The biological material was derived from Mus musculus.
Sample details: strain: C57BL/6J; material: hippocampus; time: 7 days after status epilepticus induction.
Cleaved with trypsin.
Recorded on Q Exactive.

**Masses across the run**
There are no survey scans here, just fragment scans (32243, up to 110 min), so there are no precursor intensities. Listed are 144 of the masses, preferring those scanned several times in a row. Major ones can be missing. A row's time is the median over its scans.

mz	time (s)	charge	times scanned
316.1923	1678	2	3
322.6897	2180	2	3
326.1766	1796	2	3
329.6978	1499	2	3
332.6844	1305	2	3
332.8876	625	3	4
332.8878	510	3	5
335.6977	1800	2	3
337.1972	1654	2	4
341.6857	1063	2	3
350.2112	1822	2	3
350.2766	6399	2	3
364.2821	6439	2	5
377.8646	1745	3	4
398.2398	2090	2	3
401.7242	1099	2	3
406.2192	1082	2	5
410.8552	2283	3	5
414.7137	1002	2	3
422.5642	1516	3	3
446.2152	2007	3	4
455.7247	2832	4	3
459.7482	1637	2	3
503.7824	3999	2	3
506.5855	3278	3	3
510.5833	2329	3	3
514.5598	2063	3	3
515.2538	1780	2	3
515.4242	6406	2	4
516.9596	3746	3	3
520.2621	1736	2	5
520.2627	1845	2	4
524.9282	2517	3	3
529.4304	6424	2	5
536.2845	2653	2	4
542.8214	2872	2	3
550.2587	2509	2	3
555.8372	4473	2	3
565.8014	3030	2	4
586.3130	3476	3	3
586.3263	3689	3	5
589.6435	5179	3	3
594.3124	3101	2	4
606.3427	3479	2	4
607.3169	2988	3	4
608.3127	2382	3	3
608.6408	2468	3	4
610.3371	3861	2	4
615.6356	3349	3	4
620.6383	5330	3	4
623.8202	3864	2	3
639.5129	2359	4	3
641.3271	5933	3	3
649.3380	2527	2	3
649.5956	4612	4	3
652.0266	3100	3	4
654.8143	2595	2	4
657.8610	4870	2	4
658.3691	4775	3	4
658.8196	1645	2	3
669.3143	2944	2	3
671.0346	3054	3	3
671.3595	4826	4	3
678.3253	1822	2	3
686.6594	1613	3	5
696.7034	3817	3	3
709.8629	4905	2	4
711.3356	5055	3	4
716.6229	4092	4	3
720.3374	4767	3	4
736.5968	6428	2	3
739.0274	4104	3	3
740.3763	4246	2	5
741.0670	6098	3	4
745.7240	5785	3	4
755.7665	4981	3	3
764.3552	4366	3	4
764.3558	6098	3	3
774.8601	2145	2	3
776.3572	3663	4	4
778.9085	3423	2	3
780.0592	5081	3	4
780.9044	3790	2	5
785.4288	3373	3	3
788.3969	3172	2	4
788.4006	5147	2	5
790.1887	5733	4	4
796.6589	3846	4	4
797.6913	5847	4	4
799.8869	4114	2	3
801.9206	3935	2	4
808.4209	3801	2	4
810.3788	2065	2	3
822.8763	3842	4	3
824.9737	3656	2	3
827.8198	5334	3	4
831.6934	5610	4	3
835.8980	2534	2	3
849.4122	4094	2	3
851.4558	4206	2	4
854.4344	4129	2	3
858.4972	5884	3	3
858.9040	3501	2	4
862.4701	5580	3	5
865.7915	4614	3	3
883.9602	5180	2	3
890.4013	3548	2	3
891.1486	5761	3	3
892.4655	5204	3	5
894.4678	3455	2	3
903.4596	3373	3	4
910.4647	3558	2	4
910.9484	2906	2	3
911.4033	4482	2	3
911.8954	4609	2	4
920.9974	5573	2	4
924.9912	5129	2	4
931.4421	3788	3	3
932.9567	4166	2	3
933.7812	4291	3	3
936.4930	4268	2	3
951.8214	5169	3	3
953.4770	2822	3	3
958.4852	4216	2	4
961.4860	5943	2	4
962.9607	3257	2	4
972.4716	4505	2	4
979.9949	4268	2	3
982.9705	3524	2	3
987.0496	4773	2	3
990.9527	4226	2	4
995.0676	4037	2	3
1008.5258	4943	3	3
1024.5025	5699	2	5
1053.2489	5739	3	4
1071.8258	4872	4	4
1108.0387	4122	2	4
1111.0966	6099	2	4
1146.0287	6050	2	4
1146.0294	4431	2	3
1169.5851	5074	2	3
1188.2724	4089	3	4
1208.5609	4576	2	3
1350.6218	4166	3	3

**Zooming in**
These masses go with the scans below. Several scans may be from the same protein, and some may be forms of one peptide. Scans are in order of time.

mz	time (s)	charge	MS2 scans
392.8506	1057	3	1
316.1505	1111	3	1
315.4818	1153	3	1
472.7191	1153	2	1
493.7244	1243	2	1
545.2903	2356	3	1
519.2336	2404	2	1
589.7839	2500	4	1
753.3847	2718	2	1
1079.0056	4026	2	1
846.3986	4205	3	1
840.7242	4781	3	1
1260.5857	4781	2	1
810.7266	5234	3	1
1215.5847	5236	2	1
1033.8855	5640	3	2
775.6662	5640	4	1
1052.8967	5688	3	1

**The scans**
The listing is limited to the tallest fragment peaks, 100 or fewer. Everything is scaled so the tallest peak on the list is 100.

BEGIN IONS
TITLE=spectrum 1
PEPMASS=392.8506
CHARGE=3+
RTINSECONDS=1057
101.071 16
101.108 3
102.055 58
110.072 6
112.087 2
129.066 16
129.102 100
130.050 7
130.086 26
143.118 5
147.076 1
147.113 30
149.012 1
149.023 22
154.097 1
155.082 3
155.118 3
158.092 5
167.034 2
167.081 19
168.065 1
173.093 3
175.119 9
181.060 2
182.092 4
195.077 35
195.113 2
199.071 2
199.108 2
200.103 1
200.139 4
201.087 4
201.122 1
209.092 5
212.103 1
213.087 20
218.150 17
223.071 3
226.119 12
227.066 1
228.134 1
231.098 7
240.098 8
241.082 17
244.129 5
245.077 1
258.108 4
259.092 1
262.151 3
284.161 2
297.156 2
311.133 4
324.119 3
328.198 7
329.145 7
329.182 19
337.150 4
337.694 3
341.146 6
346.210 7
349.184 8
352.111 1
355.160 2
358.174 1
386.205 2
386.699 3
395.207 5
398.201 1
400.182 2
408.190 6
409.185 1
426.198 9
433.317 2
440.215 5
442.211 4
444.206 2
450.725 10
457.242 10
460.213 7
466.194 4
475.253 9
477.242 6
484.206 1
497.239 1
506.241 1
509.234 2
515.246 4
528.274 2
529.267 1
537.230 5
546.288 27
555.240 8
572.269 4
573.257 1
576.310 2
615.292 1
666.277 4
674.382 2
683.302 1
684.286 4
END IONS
Proposed peptides:
1. EEEDKAEQAK (99%)
Protein: Microtubule-associated protein 2 (Map2, P20357)
Explained peaks:
- y1, 147.113
- y2, 218.150
- y3, 346.210
- y4, 475.253
- y5, 546.288
- y6, 674.382
- y6^2, 337.694
- y7^2, 395.207
- b2, 259.092
- y1-18, 129.102
- y1-17, 130.086
- y2-18, 200.139
- y2-17, 201.122
- y3-18, 328.198
- y3-17, 329.182
- y4-18, 457.242
- y5-18, 528.274
- y5-17, 529.267
- y7-18^2, 386.205
- y7-17^2, 386.699
- y8-18^2, 450.725
- y9-18^2, 515.246
- b2-18, 241.082
- b6-18, 684.286
- a1, 102.055
- a2, 231.098
- int AEQ-18, 311.133
- int AEQ, 329.145
- int AEQA, 400.182
- int EDKA, 444.206
- immonium Q, 101.071
- immonium K, 101.108

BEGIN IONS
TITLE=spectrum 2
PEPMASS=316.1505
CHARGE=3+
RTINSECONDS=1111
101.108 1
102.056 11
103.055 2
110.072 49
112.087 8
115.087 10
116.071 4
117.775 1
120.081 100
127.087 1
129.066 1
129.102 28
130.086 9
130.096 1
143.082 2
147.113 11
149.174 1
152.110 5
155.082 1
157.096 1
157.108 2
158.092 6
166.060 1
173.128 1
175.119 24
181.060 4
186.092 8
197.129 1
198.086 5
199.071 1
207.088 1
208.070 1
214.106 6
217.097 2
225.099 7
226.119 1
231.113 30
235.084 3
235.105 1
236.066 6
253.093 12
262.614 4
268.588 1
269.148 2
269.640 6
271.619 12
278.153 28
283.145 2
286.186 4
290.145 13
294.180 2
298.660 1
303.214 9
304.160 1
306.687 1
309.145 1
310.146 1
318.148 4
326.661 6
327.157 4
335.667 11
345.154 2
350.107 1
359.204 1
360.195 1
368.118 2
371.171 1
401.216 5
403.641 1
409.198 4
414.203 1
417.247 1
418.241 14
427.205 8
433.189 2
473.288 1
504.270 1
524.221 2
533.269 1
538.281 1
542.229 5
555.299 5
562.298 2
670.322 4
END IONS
Proposed peptides:
1. EFDHDRK (99%)
Protein: Microtubule-associated protein 2 (Map2, P20357)
Explained peaks:
- y1, 147.113
- y2, 303.214
- y2^2, 152.110
- y3, 418.241
- y4, 555.299
- y4^2, 278.153
- y5, 670.322
- y5^2, 335.667
- y6^2, 409.198
- y1-18, 129.102
- y1-17, 130.086
- y2-17, 286.186
- y3-17, 401.216
- y4-18^2, 269.148
- y4-17^2, 269.640
- y5-18^2, 326.661
- y5-17^2, 327.157
- a1, 102.056
- precursor-18^3, 310.146
- int DH-28, 225.099
- int DH, 253.093
- int DHD, 368.118
- int DHDR, 524.221
- immonium K, 101.108
- immonium H, 110.072
- immonium R-17, 112.087
- immonium F, 120.081

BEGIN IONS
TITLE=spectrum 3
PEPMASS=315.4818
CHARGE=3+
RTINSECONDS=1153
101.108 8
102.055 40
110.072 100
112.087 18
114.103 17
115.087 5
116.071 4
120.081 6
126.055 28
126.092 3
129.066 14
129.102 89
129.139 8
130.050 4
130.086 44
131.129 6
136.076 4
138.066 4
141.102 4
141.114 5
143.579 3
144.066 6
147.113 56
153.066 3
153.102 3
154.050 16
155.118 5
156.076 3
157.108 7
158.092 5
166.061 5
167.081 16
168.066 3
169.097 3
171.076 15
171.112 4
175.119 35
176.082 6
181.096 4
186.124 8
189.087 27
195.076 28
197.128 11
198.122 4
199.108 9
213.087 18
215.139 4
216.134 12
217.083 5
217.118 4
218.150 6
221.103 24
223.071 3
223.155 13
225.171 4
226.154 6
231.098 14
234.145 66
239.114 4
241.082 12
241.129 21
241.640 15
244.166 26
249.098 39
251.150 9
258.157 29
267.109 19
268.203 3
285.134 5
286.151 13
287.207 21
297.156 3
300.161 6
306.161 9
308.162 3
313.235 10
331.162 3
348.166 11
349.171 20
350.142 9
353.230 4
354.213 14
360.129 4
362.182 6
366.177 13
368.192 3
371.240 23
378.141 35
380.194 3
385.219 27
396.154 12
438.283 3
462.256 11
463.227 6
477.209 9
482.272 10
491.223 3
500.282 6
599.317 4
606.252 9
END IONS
Proposed peptides:
1. SEEHIDSK (99%)
Protein: Microtubule-associated protein 2 (Map2, P20357)
Explained peaks:
- y1, 147.113
- y2, 234.145
- y3, 349.171
- y4, 462.256
- y5, 599.317
- y5^2, 300.161
- b2, 217.083
- y1-18, 129.102
- y1-17, 130.086
- y2-18, 216.134
- y2-17, 217.118
- y3-18, 331.162
- a2, 189.087
- int EHI-18, 362.182
- int HID, 366.177
- int EEH-18, 378.141
- int EHI, 380.194
- int EEH, 396.154
- immonium K, 101.108
- immonium E, 102.055
- immonium H, 110.072

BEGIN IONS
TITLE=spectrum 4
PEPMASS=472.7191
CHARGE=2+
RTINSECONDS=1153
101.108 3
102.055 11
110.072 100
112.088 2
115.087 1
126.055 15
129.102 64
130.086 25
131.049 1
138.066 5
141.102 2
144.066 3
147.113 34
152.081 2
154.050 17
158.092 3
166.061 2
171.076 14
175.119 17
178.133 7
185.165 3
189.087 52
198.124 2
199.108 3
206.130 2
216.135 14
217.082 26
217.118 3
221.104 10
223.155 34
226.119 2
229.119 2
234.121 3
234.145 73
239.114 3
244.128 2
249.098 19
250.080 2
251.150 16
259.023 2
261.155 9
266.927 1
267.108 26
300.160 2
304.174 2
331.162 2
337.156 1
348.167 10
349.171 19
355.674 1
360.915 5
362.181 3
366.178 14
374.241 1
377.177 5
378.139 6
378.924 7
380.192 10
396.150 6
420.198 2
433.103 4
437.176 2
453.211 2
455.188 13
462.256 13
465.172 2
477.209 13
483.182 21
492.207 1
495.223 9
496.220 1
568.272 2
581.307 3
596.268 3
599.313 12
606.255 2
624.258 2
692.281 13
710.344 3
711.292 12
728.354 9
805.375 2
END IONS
Same neutral mass as scan 3, at another charge and at about the same time. The peaks in common include that scan's b2, y1, y2, y3, y4, y5 and y5^2.
Proposed peptides:
1. SEEHIDSK (99%)
Protein: Microtubule-associated protein 2 (Map2, P20357)
Explained peaks:
- y1, 147.113
- y2, 234.145
- y3, 349.171
- y4, 462.256
- y5, 599.313
- y5^2, 300.160
- y6, 728.354
- b2, 217.082
- b4, 483.182
- b5, 596.268
- b6, 711.292
- y1-18, 129.102
- y1-17, 130.086
- y2-18, 216.135
- y2-17, 217.118
- y3-18, 331.162
- y5-18, 581.307
- y6-18, 710.344
- y6-18^2, 355.674
- y7-18^2, 420.198
- b4-18, 465.172
- a2, 189.087
- a4, 455.188
- a5, 568.272
- int HI-28, 223.155
- int ID, 229.119
- int EH-28, 239.114
- int EH-18, 249.098
- int HI, 251.150
- int EH, 267.108
- int EHI-18, 362.181
- int HID, 366.178
- int EEH-18, 378.139
- int EHI, 380.192
- int EEH, 396.150
- int HIDS, 453.211
- int EHID, 495.223
- immonium K, 101.108
- immonium E, 102.055
- immonium H, 110.072

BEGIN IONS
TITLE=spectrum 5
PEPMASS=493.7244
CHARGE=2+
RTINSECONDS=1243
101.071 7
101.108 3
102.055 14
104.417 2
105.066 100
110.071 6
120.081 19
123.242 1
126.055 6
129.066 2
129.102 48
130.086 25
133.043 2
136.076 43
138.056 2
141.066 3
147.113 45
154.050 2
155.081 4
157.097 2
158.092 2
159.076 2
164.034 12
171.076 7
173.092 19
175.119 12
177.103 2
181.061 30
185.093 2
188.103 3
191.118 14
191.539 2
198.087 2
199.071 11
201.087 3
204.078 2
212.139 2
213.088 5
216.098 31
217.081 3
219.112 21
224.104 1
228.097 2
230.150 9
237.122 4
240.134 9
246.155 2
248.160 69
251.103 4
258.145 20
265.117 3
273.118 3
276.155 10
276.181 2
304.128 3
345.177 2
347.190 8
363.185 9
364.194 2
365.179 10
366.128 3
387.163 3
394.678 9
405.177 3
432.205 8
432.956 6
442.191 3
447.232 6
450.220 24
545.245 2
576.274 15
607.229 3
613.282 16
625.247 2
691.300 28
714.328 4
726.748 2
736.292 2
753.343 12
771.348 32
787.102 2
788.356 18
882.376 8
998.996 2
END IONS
Proposed peptides:
1. SQGTYSDTK (99%)
Protein: Microtubule-associated protein 2 (Map2, P20357)
Explained peaks:
- y1, 147.113
- y2, 248.160
- y3, 363.185
- y4, 450.220
- y5, 613.282
- y6, 714.328
- y7, 771.348
- b2, 216.098
- b3, 273.118
- y1-18, 129.102
- y1-17, 130.086
- y2-18, 230.150
- y3-18, 345.177
- y4-18, 432.205
- y7-18, 753.343
- y8-17, 882.376
- b2-18, 198.087
- b2-17, 199.071
- b6-17, 607.229
- a2, 188.103
- int YSD, 366.128
- immonium Q, 101.071
- immonium K, 101.108
- immonium Y, 136.076
Likely also present: AEPDESNAR, 2+, precursor 494.72. Ions: y1 175.119, b2 201.087, y2 246.155, y4 447.232, y5 576.274, y6 691.300, y7 788.356

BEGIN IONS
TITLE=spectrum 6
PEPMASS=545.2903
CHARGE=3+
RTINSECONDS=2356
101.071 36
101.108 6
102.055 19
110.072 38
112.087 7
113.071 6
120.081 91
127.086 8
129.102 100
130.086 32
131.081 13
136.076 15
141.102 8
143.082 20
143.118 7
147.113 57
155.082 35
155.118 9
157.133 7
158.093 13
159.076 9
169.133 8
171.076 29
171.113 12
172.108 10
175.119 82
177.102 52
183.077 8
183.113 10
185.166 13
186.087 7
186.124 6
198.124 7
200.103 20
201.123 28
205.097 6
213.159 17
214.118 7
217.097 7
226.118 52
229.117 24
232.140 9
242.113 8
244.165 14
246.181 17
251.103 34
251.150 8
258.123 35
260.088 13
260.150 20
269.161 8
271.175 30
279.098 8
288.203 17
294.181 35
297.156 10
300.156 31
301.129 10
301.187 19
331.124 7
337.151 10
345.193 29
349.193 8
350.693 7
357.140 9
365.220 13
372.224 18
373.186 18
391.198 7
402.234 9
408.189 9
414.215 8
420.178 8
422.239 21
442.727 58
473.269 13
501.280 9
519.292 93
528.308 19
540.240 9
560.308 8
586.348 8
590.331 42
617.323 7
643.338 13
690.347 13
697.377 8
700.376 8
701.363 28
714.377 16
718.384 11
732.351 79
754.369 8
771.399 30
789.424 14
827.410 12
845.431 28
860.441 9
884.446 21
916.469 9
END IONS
Proposed peptides:
1. KTTAASGDLAQAPGAFK (99%)
Protein: Microtubule-associated protein 2 (Map2, P20357)
Explained peaks:
- y1, 147.113
- y2, 294.181
- y3, 365.220
- y3^2, 183.113
- y4, 422.239
- y5, 519.292
- y5^2, 260.150
- y6, 590.331
- y7, 718.384
- y8, 789.424
- b4, 402.234
- b5, 473.269
- b6, 560.308
- b7, 617.323
- b8, 732.351
- b9, 845.431
- b10, 916.469
- y1-18, 129.102
- y1-17, 130.086
- y7-17, 701.363
- b9-18^2, 414.215
- a1, 101.108
- int APG, 226.118
- int SGD, 260.088
- int QAP, 297.156
- int DLA, 300.156
- int ASGD, 331.124
- int PGAF, 373.186
- immonium Q, 101.071
- immonium F, 120.081

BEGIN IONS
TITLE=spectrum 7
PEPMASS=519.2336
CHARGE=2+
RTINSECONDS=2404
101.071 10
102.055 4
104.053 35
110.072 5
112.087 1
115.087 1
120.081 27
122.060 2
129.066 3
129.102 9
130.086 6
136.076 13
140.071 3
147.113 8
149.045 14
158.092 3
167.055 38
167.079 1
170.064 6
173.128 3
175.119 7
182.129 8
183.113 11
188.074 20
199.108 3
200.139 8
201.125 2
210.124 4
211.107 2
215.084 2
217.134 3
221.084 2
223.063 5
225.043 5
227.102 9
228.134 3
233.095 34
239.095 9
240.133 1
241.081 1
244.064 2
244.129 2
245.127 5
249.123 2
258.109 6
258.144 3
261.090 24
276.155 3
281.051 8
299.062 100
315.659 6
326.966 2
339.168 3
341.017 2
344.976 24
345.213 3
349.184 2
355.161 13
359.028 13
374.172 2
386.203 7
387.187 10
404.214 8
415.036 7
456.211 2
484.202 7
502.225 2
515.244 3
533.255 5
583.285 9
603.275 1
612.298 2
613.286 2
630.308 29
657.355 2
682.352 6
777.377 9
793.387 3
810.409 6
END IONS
Proposed peptides:
1. MEFPEQEK (99%)
Protein: Microtubule-associated protein 2 (Map2, P20357)
Explained peaks:
- y1, 147.113
- y2, 276.155
- y3, 404.214
- y4, 533.255
- y5, 630.308
- y5^2, 315.659
- y6, 777.377
- b2, 261.090
- y1-18, 129.102
- y1-17, 130.086
- y2-18, 258.144
- y3-18, 386.203
- y3-17, 387.187
- y4-18, 515.244
- y5-18, 612.298
- y5-17, 613.286
- a2, 233.095
- int PEQ, 355.161
- int EFP, 374.172
- int PEQE, 484.202
- int FPEQ, 502.225
- immonium Q, 101.071
- immonium E, 102.055
- immonium M, 104.053
- immonium F, 120.081

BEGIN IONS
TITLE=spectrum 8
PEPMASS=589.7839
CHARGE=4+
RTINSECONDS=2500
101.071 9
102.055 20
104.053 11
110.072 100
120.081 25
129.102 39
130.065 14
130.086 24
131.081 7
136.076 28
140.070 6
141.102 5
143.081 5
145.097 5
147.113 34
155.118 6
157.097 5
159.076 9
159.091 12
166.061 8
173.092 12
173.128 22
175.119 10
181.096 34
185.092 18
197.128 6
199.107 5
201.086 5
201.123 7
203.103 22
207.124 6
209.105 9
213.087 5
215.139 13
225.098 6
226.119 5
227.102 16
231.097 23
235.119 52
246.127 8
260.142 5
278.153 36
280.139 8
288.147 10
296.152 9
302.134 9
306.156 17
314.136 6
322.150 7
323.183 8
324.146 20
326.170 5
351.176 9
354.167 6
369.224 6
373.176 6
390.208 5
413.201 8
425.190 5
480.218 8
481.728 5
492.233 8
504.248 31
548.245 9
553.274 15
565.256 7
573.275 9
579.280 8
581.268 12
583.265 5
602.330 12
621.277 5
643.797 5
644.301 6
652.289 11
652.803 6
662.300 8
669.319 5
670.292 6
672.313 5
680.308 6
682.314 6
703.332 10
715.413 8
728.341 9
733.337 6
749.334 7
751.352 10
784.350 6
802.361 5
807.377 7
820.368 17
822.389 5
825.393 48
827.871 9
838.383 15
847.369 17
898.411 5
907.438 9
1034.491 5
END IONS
Proposed peptides:
1. APHWTSASLTEAAAHPHSPEMK (99%)
Protein: Microtubule-associated protein 2 (Map2, P20357)
Explained peaks:
- y1, 147.113
- y2, 278.153
- y4, 504.248
- y6, 728.341
- y7, 825.393
- y7^2, 413.201
- y8^2, 481.728
- y12^2, 652.803
- y13^2, 703.332
- b3, 306.156
- b4, 492.233
- b6, 680.308
- b7, 751.352
- b8, 838.383
- y1-18, 129.102
- y1-17, 130.086
- y2-18, 260.142
- y5-18, 573.275
- y7-18, 807.377
- y11-18^2, 579.280
- y12-18^2, 643.797
- b3-18, 288.147
- b6-18, 662.300
- b7-18, 733.337
- b8-18, 820.368
- a2, 141.102
- int AAH, 280.139
- int TEA, 302.134
- int SPE, 314.136
- int PHS, 322.150
- int AAAH, 351.176
- int HWT, 425.190
- int PHSPE, 548.245
- immonium E, 102.055
- immonium M, 104.053
- immonium H, 110.072
- immonium W, 159.091
- y12-18^2 iso1, 644.301

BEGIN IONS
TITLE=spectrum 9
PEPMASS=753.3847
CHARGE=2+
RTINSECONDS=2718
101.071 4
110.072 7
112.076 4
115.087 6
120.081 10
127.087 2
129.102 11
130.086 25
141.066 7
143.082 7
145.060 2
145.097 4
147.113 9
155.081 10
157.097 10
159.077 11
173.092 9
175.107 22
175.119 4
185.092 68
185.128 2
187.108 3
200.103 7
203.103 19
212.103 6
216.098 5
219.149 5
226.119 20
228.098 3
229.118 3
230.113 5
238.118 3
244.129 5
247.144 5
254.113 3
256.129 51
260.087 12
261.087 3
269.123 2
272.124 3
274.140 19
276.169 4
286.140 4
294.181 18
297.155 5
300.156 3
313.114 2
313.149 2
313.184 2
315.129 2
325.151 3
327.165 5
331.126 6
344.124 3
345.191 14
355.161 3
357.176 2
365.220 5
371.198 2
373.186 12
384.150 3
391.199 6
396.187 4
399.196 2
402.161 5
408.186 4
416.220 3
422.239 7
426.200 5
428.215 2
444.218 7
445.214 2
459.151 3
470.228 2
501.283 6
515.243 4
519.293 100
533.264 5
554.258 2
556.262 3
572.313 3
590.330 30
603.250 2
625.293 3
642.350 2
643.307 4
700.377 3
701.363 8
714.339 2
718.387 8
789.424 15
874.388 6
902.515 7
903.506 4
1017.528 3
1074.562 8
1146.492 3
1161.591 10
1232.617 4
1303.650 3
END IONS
Relative to scan 6, this peptide measures about 128.09 Da lighter. Shared peaks include that scan's y1, y2, y3, y4, y5, y6, y7 and y8. Shifted by that mass: scan 6's b4 to 274.140 (b3 here).
Proposed peptides:
1. TTAASGDLAQAPGAFK (99%)
Protein: Microtubule-associated protein 2 (Map2, P20357)
Explained peaks:
- y1, 147.113
- y2, 294.181
- y3, 365.220
- y4, 422.239
- y5, 519.293
- y6, 590.330
- y7, 718.387
- y8, 789.424
- y9, 902.515
- y10, 1017.528
- y11, 1074.562
- y12, 1161.591
- y13, 1232.617
- b2, 203.103
- b3, 274.140
- y1-18, 129.102
- y1-17, 130.086
- y2-18, 276.169
- y7-17, 701.363
- b2-18, 185.092
- b3-18, 256.129
- b4-18, 327.165
- a2, 175.107
- int AA-28, 115.087
- int PG-28, 127.087
- int AS-18, 141.066
- int AA, 143.082
- int SG, 145.060
- int TA-28, 145.097
- int PG, 155.081
- int AS, 159.077
- int TA, 173.092
- int LA, 185.128
- int AQ, 200.103
- int AAS-18, 212.103
- int ASG, 216.098
- int APG, 226.119
- int DL, 229.118
- int AAS, 230.113
- int TAA, 244.129
- int SGD, 260.087
- int GDL, 286.140
- int QAP, 297.155
- int DLA, 300.156
- int LAQ, 313.184
- int ASGD, 331.126
- int GDLA, 357.176
- int PGAF, 373.186
- int DLAQ, 428.215
- immonium Q, 101.071
- immonium F, 120.081

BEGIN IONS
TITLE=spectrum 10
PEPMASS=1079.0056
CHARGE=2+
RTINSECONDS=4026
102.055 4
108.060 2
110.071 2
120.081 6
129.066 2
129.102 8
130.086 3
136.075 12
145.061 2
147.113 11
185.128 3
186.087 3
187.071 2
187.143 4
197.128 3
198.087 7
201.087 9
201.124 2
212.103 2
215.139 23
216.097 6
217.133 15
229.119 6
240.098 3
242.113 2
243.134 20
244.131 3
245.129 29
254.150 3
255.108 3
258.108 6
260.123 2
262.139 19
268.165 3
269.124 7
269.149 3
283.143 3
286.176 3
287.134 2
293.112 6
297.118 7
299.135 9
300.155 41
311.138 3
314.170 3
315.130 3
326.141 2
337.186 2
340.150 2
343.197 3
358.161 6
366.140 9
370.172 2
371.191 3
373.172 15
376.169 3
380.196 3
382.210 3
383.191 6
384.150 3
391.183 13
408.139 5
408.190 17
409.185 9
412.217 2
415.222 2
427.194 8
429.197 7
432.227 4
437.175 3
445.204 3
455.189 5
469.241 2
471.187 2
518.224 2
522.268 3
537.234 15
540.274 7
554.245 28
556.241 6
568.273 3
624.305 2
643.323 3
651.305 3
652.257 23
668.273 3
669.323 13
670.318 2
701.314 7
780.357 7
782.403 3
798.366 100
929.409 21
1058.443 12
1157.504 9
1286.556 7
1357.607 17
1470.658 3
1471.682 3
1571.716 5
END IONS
Proposed peptides:
1. LEGAGSATIAEVEMPFYEDK (99%)
Protein: Microtubule-associated protein 2 (Map2, P20357)
Explained peaks:
- y1, 147.113
- y2, 262.139
- y3, 391.183
- y4, 554.245
- y5, 701.314
- y6, 798.366
- y7, 929.409
- y8, 1058.443
- y9, 1157.504
- y10, 1286.556
- y11, 1357.607
- y12, 1470.658
- y13, 1571.716
- b2, 243.134
- b3, 300.155
- b4, 371.191
- y1-18, 129.102
- y1-17, 130.086
- y2-18, 244.131
- y3-18, 373.172
- y6-18, 780.357
- b7-18, 568.273
- b8-18, 669.323
- b9-18, 782.403
- a2, 215.139
- a4, 343.197
- int GA, 129.066
- int GS, 145.061
- int IA, 185.128
- int GAG, 186.087
- int EG, 187.071
- int AGS-18, 198.087
- int AE, 201.087
- int EV-28, 201.124
- int AGS, 216.097
- int PF-28, 217.133
- int EV, 229.119
- int EGA-18, 240.098
- int SAT-18, 242.113
- int PF, 245.129
- int EGA, 258.108
- int SAT, 260.123
- int ATI-18, 268.165
- int FY-28, 283.143
- int ATI, 286.176
- int AGSA, 287.134
- int YE, 293.112
- int FY, 311.138
- int IAE, 314.170
- int EGAG, 315.130
- int EVE-18, 340.150
- int EVE, 358.161
- int MPF, 376.169
- int YED, 408.139
- int PFY, 408.190
- int AEVE, 429.197
- int PFYE, 537.234
- int PFYED, 652.257
- immonium E, 102.055
- immonium F, 120.081
- immonium Y, 136.075

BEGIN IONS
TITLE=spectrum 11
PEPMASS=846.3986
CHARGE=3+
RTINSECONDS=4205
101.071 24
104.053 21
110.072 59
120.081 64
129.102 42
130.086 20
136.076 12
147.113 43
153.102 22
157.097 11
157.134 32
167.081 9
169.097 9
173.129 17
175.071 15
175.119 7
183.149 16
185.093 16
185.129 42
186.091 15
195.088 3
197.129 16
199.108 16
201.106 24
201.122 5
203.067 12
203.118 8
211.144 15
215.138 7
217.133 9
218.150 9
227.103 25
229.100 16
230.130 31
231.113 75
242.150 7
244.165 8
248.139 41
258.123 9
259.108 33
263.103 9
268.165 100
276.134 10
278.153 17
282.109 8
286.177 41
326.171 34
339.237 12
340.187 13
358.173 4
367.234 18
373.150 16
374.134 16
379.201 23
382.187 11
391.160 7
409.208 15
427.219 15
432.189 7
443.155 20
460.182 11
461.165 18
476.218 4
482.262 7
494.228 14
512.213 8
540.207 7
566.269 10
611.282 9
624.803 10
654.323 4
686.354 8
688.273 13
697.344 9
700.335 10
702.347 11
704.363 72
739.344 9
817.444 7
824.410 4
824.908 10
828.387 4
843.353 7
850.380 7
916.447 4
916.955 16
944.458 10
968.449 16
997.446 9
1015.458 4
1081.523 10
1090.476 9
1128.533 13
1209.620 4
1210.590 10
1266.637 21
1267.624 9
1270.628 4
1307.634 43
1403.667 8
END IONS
Proposed peptides:
1. QFDSPMPSPFHGGSFTLPLDTMK (99%)
Protein: Microtubule-associated protein 2 (Map2, P20357)
Explained peaks:
- y1, 147.113
- y2, 278.153
- y3, 379.201
- y4, 494.228
- y6, 704.363
- y7, 817.444
- y11, 1209.620
- y12, 1266.637
- y13^2, 702.347
- y15^2, 824.410
- y17^2, 916.447
- b2, 276.134
- b3, 391.160
- y1-18, 129.102
- y1-17, 130.086
- y4-18, 476.218
- y6-18, 686.354
- b2-18, 258.123
- b2-17, 259.108
- b3-18, 373.150
- b3-17, 374.134
- b4-18, 460.182
- b4-17, 461.165
- b6-18, 688.273
- a1, 101.071
- a2, 248.139
- int PLD, 326.171
- int PFH, 382.187
- int PLDT, 427.219
- int PSPFH, 566.269
- immonium M, 104.053
- immonium H, 110.072
- immonium F, 120.081
Likely also present: ALTVPELTQQMFDAK, 2+, precursor 846.44. Ions: b2 185.129, y2 218.150, b3 286.177, y5 611.282, y6 739.344, y8 968.449, y11 1307.634

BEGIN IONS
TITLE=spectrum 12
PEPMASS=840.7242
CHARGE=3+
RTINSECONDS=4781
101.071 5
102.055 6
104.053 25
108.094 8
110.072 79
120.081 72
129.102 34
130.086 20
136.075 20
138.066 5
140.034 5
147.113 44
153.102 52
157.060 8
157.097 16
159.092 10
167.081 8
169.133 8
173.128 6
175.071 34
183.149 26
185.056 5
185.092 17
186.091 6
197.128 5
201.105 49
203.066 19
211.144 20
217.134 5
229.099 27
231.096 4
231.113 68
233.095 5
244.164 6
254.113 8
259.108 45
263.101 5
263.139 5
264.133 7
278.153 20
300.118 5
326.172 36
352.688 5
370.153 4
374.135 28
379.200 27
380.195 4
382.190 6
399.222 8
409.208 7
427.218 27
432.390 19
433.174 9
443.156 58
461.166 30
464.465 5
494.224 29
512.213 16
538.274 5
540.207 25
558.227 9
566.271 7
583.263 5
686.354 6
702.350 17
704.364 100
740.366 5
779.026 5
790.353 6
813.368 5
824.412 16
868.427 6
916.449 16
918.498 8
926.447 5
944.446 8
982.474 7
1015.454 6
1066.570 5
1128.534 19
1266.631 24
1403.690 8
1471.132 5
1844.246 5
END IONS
Compared with scan 11, this peptide measures about 17.02 Da lighter. Shared peaks include that scan's y2, y3, y4, y6, y12, y13^2, y15^2 and y17^2. Shifted by that mass: that scan's b2 to 259.108, b3 to 374.135.
Proposed peptides:
1. [Gln->pyro-Glu]-QFDSPMPSPFHGGSFTLPLDTMK (99%)
Protein: Microtubule-associated protein 2 (Map2, P20357)
Explained peaks:
- y1, 147.113
- y2, 278.153
- y3, 379.200
- y4, 494.224
- y6, 704.364
- y6^2, 352.688
- y8, 918.498
- y12, 1266.631
- y13, 1403.690
- y13^2, 702.350
- y15^2, 824.412
- y17^2, 916.449
- b2, 259.108
- b3, 374.135
- b4, 461.166
- b5, 558.227
- y1-18, 129.102
- y1-17, 130.086
- y6-18, 686.354
- b4-18, 443.156
- b5-18, 540.207
- a2, 231.113
- a4, 433.174
- int SP-28, 157.097
- int SP-18, 167.081
- int DS-28, 175.071
- int LP-28, 183.149
- int DS-18, 185.056
- int SP, 185.092
- int PM-28, 201.105
- int DS, 203.066
- int LP, 211.144
- int PM, 229.099
- int TM, 233.095
- int FD, 263.101
- int DSP, 300.118
- int PLD, 326.172
- int PLDT, 427.218
- int PSPFH, 566.271
- int PFHGGS, 583.263
- immonium Q, 101.071
- immonium M, 104.053
- immonium H, 110.072
- immonium F, 120.081

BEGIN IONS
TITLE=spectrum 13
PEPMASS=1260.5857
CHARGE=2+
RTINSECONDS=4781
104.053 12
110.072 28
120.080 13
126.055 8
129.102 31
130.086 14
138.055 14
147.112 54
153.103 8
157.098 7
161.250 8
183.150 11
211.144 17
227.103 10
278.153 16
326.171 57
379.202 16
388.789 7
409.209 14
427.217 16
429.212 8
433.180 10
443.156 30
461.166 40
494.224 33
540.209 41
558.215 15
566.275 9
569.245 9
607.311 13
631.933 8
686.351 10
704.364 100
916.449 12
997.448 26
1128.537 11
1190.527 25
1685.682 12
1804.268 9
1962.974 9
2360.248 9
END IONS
Same neutral mass as scan 12, in a different charge state and at about the same time. Shared peaks include scan 12's b4, b5, y1, y2, y3, y4, y6 and y17^2.
Proposed peptides:
1. [Gln->pyro-Glu]-QFDSPMPSPFHGGSFTLPLDTMK (90%)
Protein: Microtubule-associated protein 2 (Map2, P20357)
Explained peaks:
- y1, 147.112
- y2, 278.153
- y3, 379.202
- y4, 494.224
- y5, 607.311
- y6, 704.364
- y17^2, 916.449
- y18, 1962.974
- b4, 461.166
- b5, 558.215
- y1-18, 129.102
- y1-17, 130.086
- y6-18, 686.351
- b4-18, 443.156
- b5-18, 540.209
- b16-18, 1685.682
- int LP-28, 183.150
- int LP, 211.144
- int PLD, 326.171
- int PLDT, 427.217
- int PSPF, 429.212
- int PSPFH, 566.275
- immonium M, 104.053
- immonium H, 110.072
- immonium F, 120.080

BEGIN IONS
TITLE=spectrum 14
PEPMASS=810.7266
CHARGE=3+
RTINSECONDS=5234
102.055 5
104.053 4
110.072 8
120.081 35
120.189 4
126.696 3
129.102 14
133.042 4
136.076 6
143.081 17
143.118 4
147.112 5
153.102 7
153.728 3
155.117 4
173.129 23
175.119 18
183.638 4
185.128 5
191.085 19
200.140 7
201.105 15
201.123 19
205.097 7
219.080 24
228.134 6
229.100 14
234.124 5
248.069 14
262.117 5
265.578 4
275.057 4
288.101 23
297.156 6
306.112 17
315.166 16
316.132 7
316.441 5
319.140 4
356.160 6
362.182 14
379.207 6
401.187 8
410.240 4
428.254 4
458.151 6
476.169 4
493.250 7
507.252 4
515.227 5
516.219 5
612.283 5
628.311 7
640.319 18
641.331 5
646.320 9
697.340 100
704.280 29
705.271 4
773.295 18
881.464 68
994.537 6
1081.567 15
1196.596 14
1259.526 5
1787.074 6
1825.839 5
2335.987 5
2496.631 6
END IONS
Proposed peptides:
1. SMSINLPMSC[Carbamidomethyl]LDSIALGFNFGR (99%)
Protein: Microtubule-associated protein 2 (Map2, P20357)
Explained peaks:
- y1, 175.119
- y3, 379.207
- y4, 493.250
- y5, 640.319
- y6, 697.340
- y8, 881.464
- y9, 994.537
- y10, 1081.567
- y11, 1196.596
- b2, 219.080
- b3, 306.112
- b6, 646.320
- y3-17, 362.182
- b3-18, 288.101
- b4-18, 401.187
- b5-18, 515.227
- b5-17, 516.219
- b6-18, 628.311
- a2, 191.085
- int SI-28, 173.129
- int IA, 185.128
- int IN-28, 200.140
- int PM-28, 201.105
- int SI, 201.123
- int GF, 205.097
- int IN, 228.134
- int PM, 229.100
- int FN-28, 234.124
- int SC[Carbamidomethyl], 248.069
- int FN, 262.117
- int SIN-18, 297.156
- int SIN, 315.166
- int PMS, 316.132
- int GFN, 319.140
- immonium M, 104.053
- immonium F, 120.081
- immonium C(cam), 133.042

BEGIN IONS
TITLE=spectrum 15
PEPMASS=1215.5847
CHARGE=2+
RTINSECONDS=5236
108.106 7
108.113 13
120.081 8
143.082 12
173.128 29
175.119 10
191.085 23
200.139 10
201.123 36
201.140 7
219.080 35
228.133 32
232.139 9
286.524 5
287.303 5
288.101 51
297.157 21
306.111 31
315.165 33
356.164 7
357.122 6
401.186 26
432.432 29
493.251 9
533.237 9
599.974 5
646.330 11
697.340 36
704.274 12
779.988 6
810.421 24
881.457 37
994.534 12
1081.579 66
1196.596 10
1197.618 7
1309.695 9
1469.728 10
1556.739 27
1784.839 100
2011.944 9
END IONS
The same neutral mass as scan 14, at another charge and at about the same time. The peaks in common include scan 14's b6, y1, y4, y6, y8, y9, y10 and y11.
Proposed peptides:
1. SMSINLPMSC[Carbamidomethyl]LDSIALGFNFGR (99%)
Protein: Microtubule-associated protein 2 (Map2, P20357)
Explained peaks:
- y1, 175.119
- y2, 232.139
- y4, 493.251
- y6, 697.340
- y7, 810.421
- y8, 881.457
- y9, 994.534
- y10, 1081.579
- y11, 1196.596
- y12, 1309.695
- y13, 1469.728
- y14, 1556.739
- y16, 1784.839
- y18, 2011.944
- b2, 219.080
- b3, 306.111
- b5, 533.237
- b6, 646.330
- b3-18, 288.101
- b4-18, 401.186
- a2, 191.085
- int SI-28, 173.128
- int IN-28, 200.139
- int SI, 201.123
- int IN, 228.133
- int SIN-18, 297.157
- int SIN, 315.165
- int PMSC[Carbamidomethyl]LD, 704.274
- immonium F, 120.081

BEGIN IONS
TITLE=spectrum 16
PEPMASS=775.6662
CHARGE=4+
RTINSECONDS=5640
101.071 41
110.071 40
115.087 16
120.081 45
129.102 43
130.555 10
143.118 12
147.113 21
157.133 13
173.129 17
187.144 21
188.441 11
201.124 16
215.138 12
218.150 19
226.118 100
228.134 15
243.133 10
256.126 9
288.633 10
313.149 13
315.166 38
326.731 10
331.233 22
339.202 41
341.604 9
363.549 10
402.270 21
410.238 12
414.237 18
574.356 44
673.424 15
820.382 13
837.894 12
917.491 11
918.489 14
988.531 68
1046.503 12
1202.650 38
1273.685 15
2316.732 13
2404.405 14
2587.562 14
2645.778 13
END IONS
Proposed peptides:
1. LSNVSSSGSINLLESPQLATLAEDVTAALAK (90%)
Protein: Microtubule-associated protein 2 (Map2, P20357)
Explained peaks:
- y1, 147.113
- y2, 218.150
- y3, 331.233
- y4, 402.270
- y6, 574.356
- y7, 673.424
- y9, 917.491
- y10, 988.531
- y12, 1202.650
- b2, 201.124
- b3, 315.166
- b4, 414.237
- b11, 1046.503
- y1-18, 129.102
- a2, 173.129
- int SPQ, 313.149
- int PQL, 339.202
- int PQLA, 410.238
- immonium Q, 101.071

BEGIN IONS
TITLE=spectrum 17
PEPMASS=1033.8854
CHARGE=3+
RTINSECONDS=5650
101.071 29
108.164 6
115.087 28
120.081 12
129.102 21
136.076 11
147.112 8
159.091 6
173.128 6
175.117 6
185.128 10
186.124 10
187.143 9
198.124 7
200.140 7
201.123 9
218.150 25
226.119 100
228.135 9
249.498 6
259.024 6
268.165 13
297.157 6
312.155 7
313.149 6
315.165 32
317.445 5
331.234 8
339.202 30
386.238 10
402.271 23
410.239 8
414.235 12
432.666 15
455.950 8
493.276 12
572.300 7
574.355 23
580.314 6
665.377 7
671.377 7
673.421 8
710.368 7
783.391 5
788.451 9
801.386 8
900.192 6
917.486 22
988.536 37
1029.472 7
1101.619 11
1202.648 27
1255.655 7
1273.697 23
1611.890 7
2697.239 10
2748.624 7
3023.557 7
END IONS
The same neutral mass as scan 16, in a different charge state and at about the same time. Recurring here: that scan's y2, y3, y4, y6, y7, y9, y10 and y12.
Proposed peptides:
1. LSNVSSSGSINLLESPQLATLAEDVTAALAK (99%)
Protein: Microtubule-associated protein 2 (Map2, P20357)
Explained peaks:
- y1, 147.112
- y2, 218.150
- y3, 331.234
- y4, 402.271
- y6, 574.355
- y7, 673.421
- y8, 788.451
- y9, 917.486
- y10, 988.536
- y11, 1101.619
- y12, 1202.648
- y13, 1273.697
- y16, 1611.890
- b2, 201.123
- b3, 315.165
- b4, 414.235
- y1-18, 129.102
- y2-18, 200.140
- b3-18, 297.157
- b11-17, 1029.472
- b13-17, 1255.655
- a2, 173.128
- a4, 386.238
- int LA, 185.128
- int PQ-28, 198.124
- int PQ, 226.119
- int IN, 228.135
- int SPQ, 313.149
- int PQL, 339.202
- int PQLA, 410.239
- immonium Q, 101.071

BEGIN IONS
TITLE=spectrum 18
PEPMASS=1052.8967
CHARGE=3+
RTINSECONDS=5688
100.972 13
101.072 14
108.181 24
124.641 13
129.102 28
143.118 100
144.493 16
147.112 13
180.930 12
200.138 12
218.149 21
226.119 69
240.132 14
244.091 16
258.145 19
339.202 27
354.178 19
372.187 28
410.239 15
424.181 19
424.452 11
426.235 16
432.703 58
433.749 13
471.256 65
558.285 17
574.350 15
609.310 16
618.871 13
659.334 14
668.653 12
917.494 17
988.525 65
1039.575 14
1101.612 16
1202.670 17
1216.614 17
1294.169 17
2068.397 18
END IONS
Proposed peptides:
1. [Carbamidomethyl]-LSNVSSSGSINLLESPQLATLAEDVTAALAK (40%)
Protein: Microtubule-associated protein 2 (Map2, P20357), if the peptide is right
Explained peaks:
- y1, 147.112
- y2, 218.149
- y6, 574.350
- y9, 917.494
- y10, 988.525
- y11, 1101.612
- y12, 1202.670
- b2, 258.145
- b3, 372.187
- b4, 471.256
- b5, 558.285
- b12, 1216.614
- y1-18, 129.102
- y2-18, 200.138
- b2-18, 240.132
- b3-18, 354.178
- a1, 143.118
- int PQ, 226.119
- int PQL, 339.202
- int PQLA, 410.239
- int SPQL, 426.235
- immonium Q, 101.072

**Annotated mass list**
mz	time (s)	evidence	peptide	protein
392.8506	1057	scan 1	EEEDKAEQAK	Map2
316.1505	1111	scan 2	EFDHDRK	Map2
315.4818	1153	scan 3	SEEHIDSK	Map2
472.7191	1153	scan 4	SEEHIDSK	Map2
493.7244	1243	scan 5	SQGTYSDTK	Map2
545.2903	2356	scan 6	KTTAASGDLAQAPGAFK	Map2
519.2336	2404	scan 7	MEFPEQEK	Map2
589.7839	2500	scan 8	APHWTSASLTEAAAHPHSPEMK	Map2
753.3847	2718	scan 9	TTAASGDLAQAPGAFK	Map2
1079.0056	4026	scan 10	LEGAGSATIAEVEMPFYEDK	Map2
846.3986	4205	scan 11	QFDSPMPSPFHGGSFTLPLDTMK	Map2
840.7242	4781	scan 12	[Gln->pyro-Glu]-QFDSPMPSPFHGGSFTLPLDTMK	Map2
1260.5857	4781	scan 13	[Gln->pyro-Glu]-QFDSPMPSPFHGGSFTLPLDTMK	Map2
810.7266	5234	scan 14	SMSINLPMSC[Carbamidomethyl]LDSIALGFNFGR	Map2
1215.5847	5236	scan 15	SMSINLPMSC[Carbamidomethyl]LDSIALGFNFGR	Map2
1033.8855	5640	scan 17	LSNVSSSGSINLLESPQLATLAEDVTAALAK	Map2
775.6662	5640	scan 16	LSNVSSSGSINLLESPQLATLAEDVTAALAK	Map2
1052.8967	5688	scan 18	[Carbamidomethyl]-LSNVSSSGSINLLESPQLATLAEDVTAALAK (only a guess)	Map2, if the peptide is right

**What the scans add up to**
- Scans 1, 2, 3, 4, 5, 6, 7, 8, 9, 10, 11, 12, 13, 14, 15, 16 and 17: 12 peptides of Microtubule-associated protein 2 (Map2, P20357). These scans cover residues 11-32, 63-71, 159-166, 306-328, 545-564, 700-721, 766-775, 951-957, 969-976, 1510-1526 and 1795-1825 of its 1828 residues. Scan 18 may belong here too.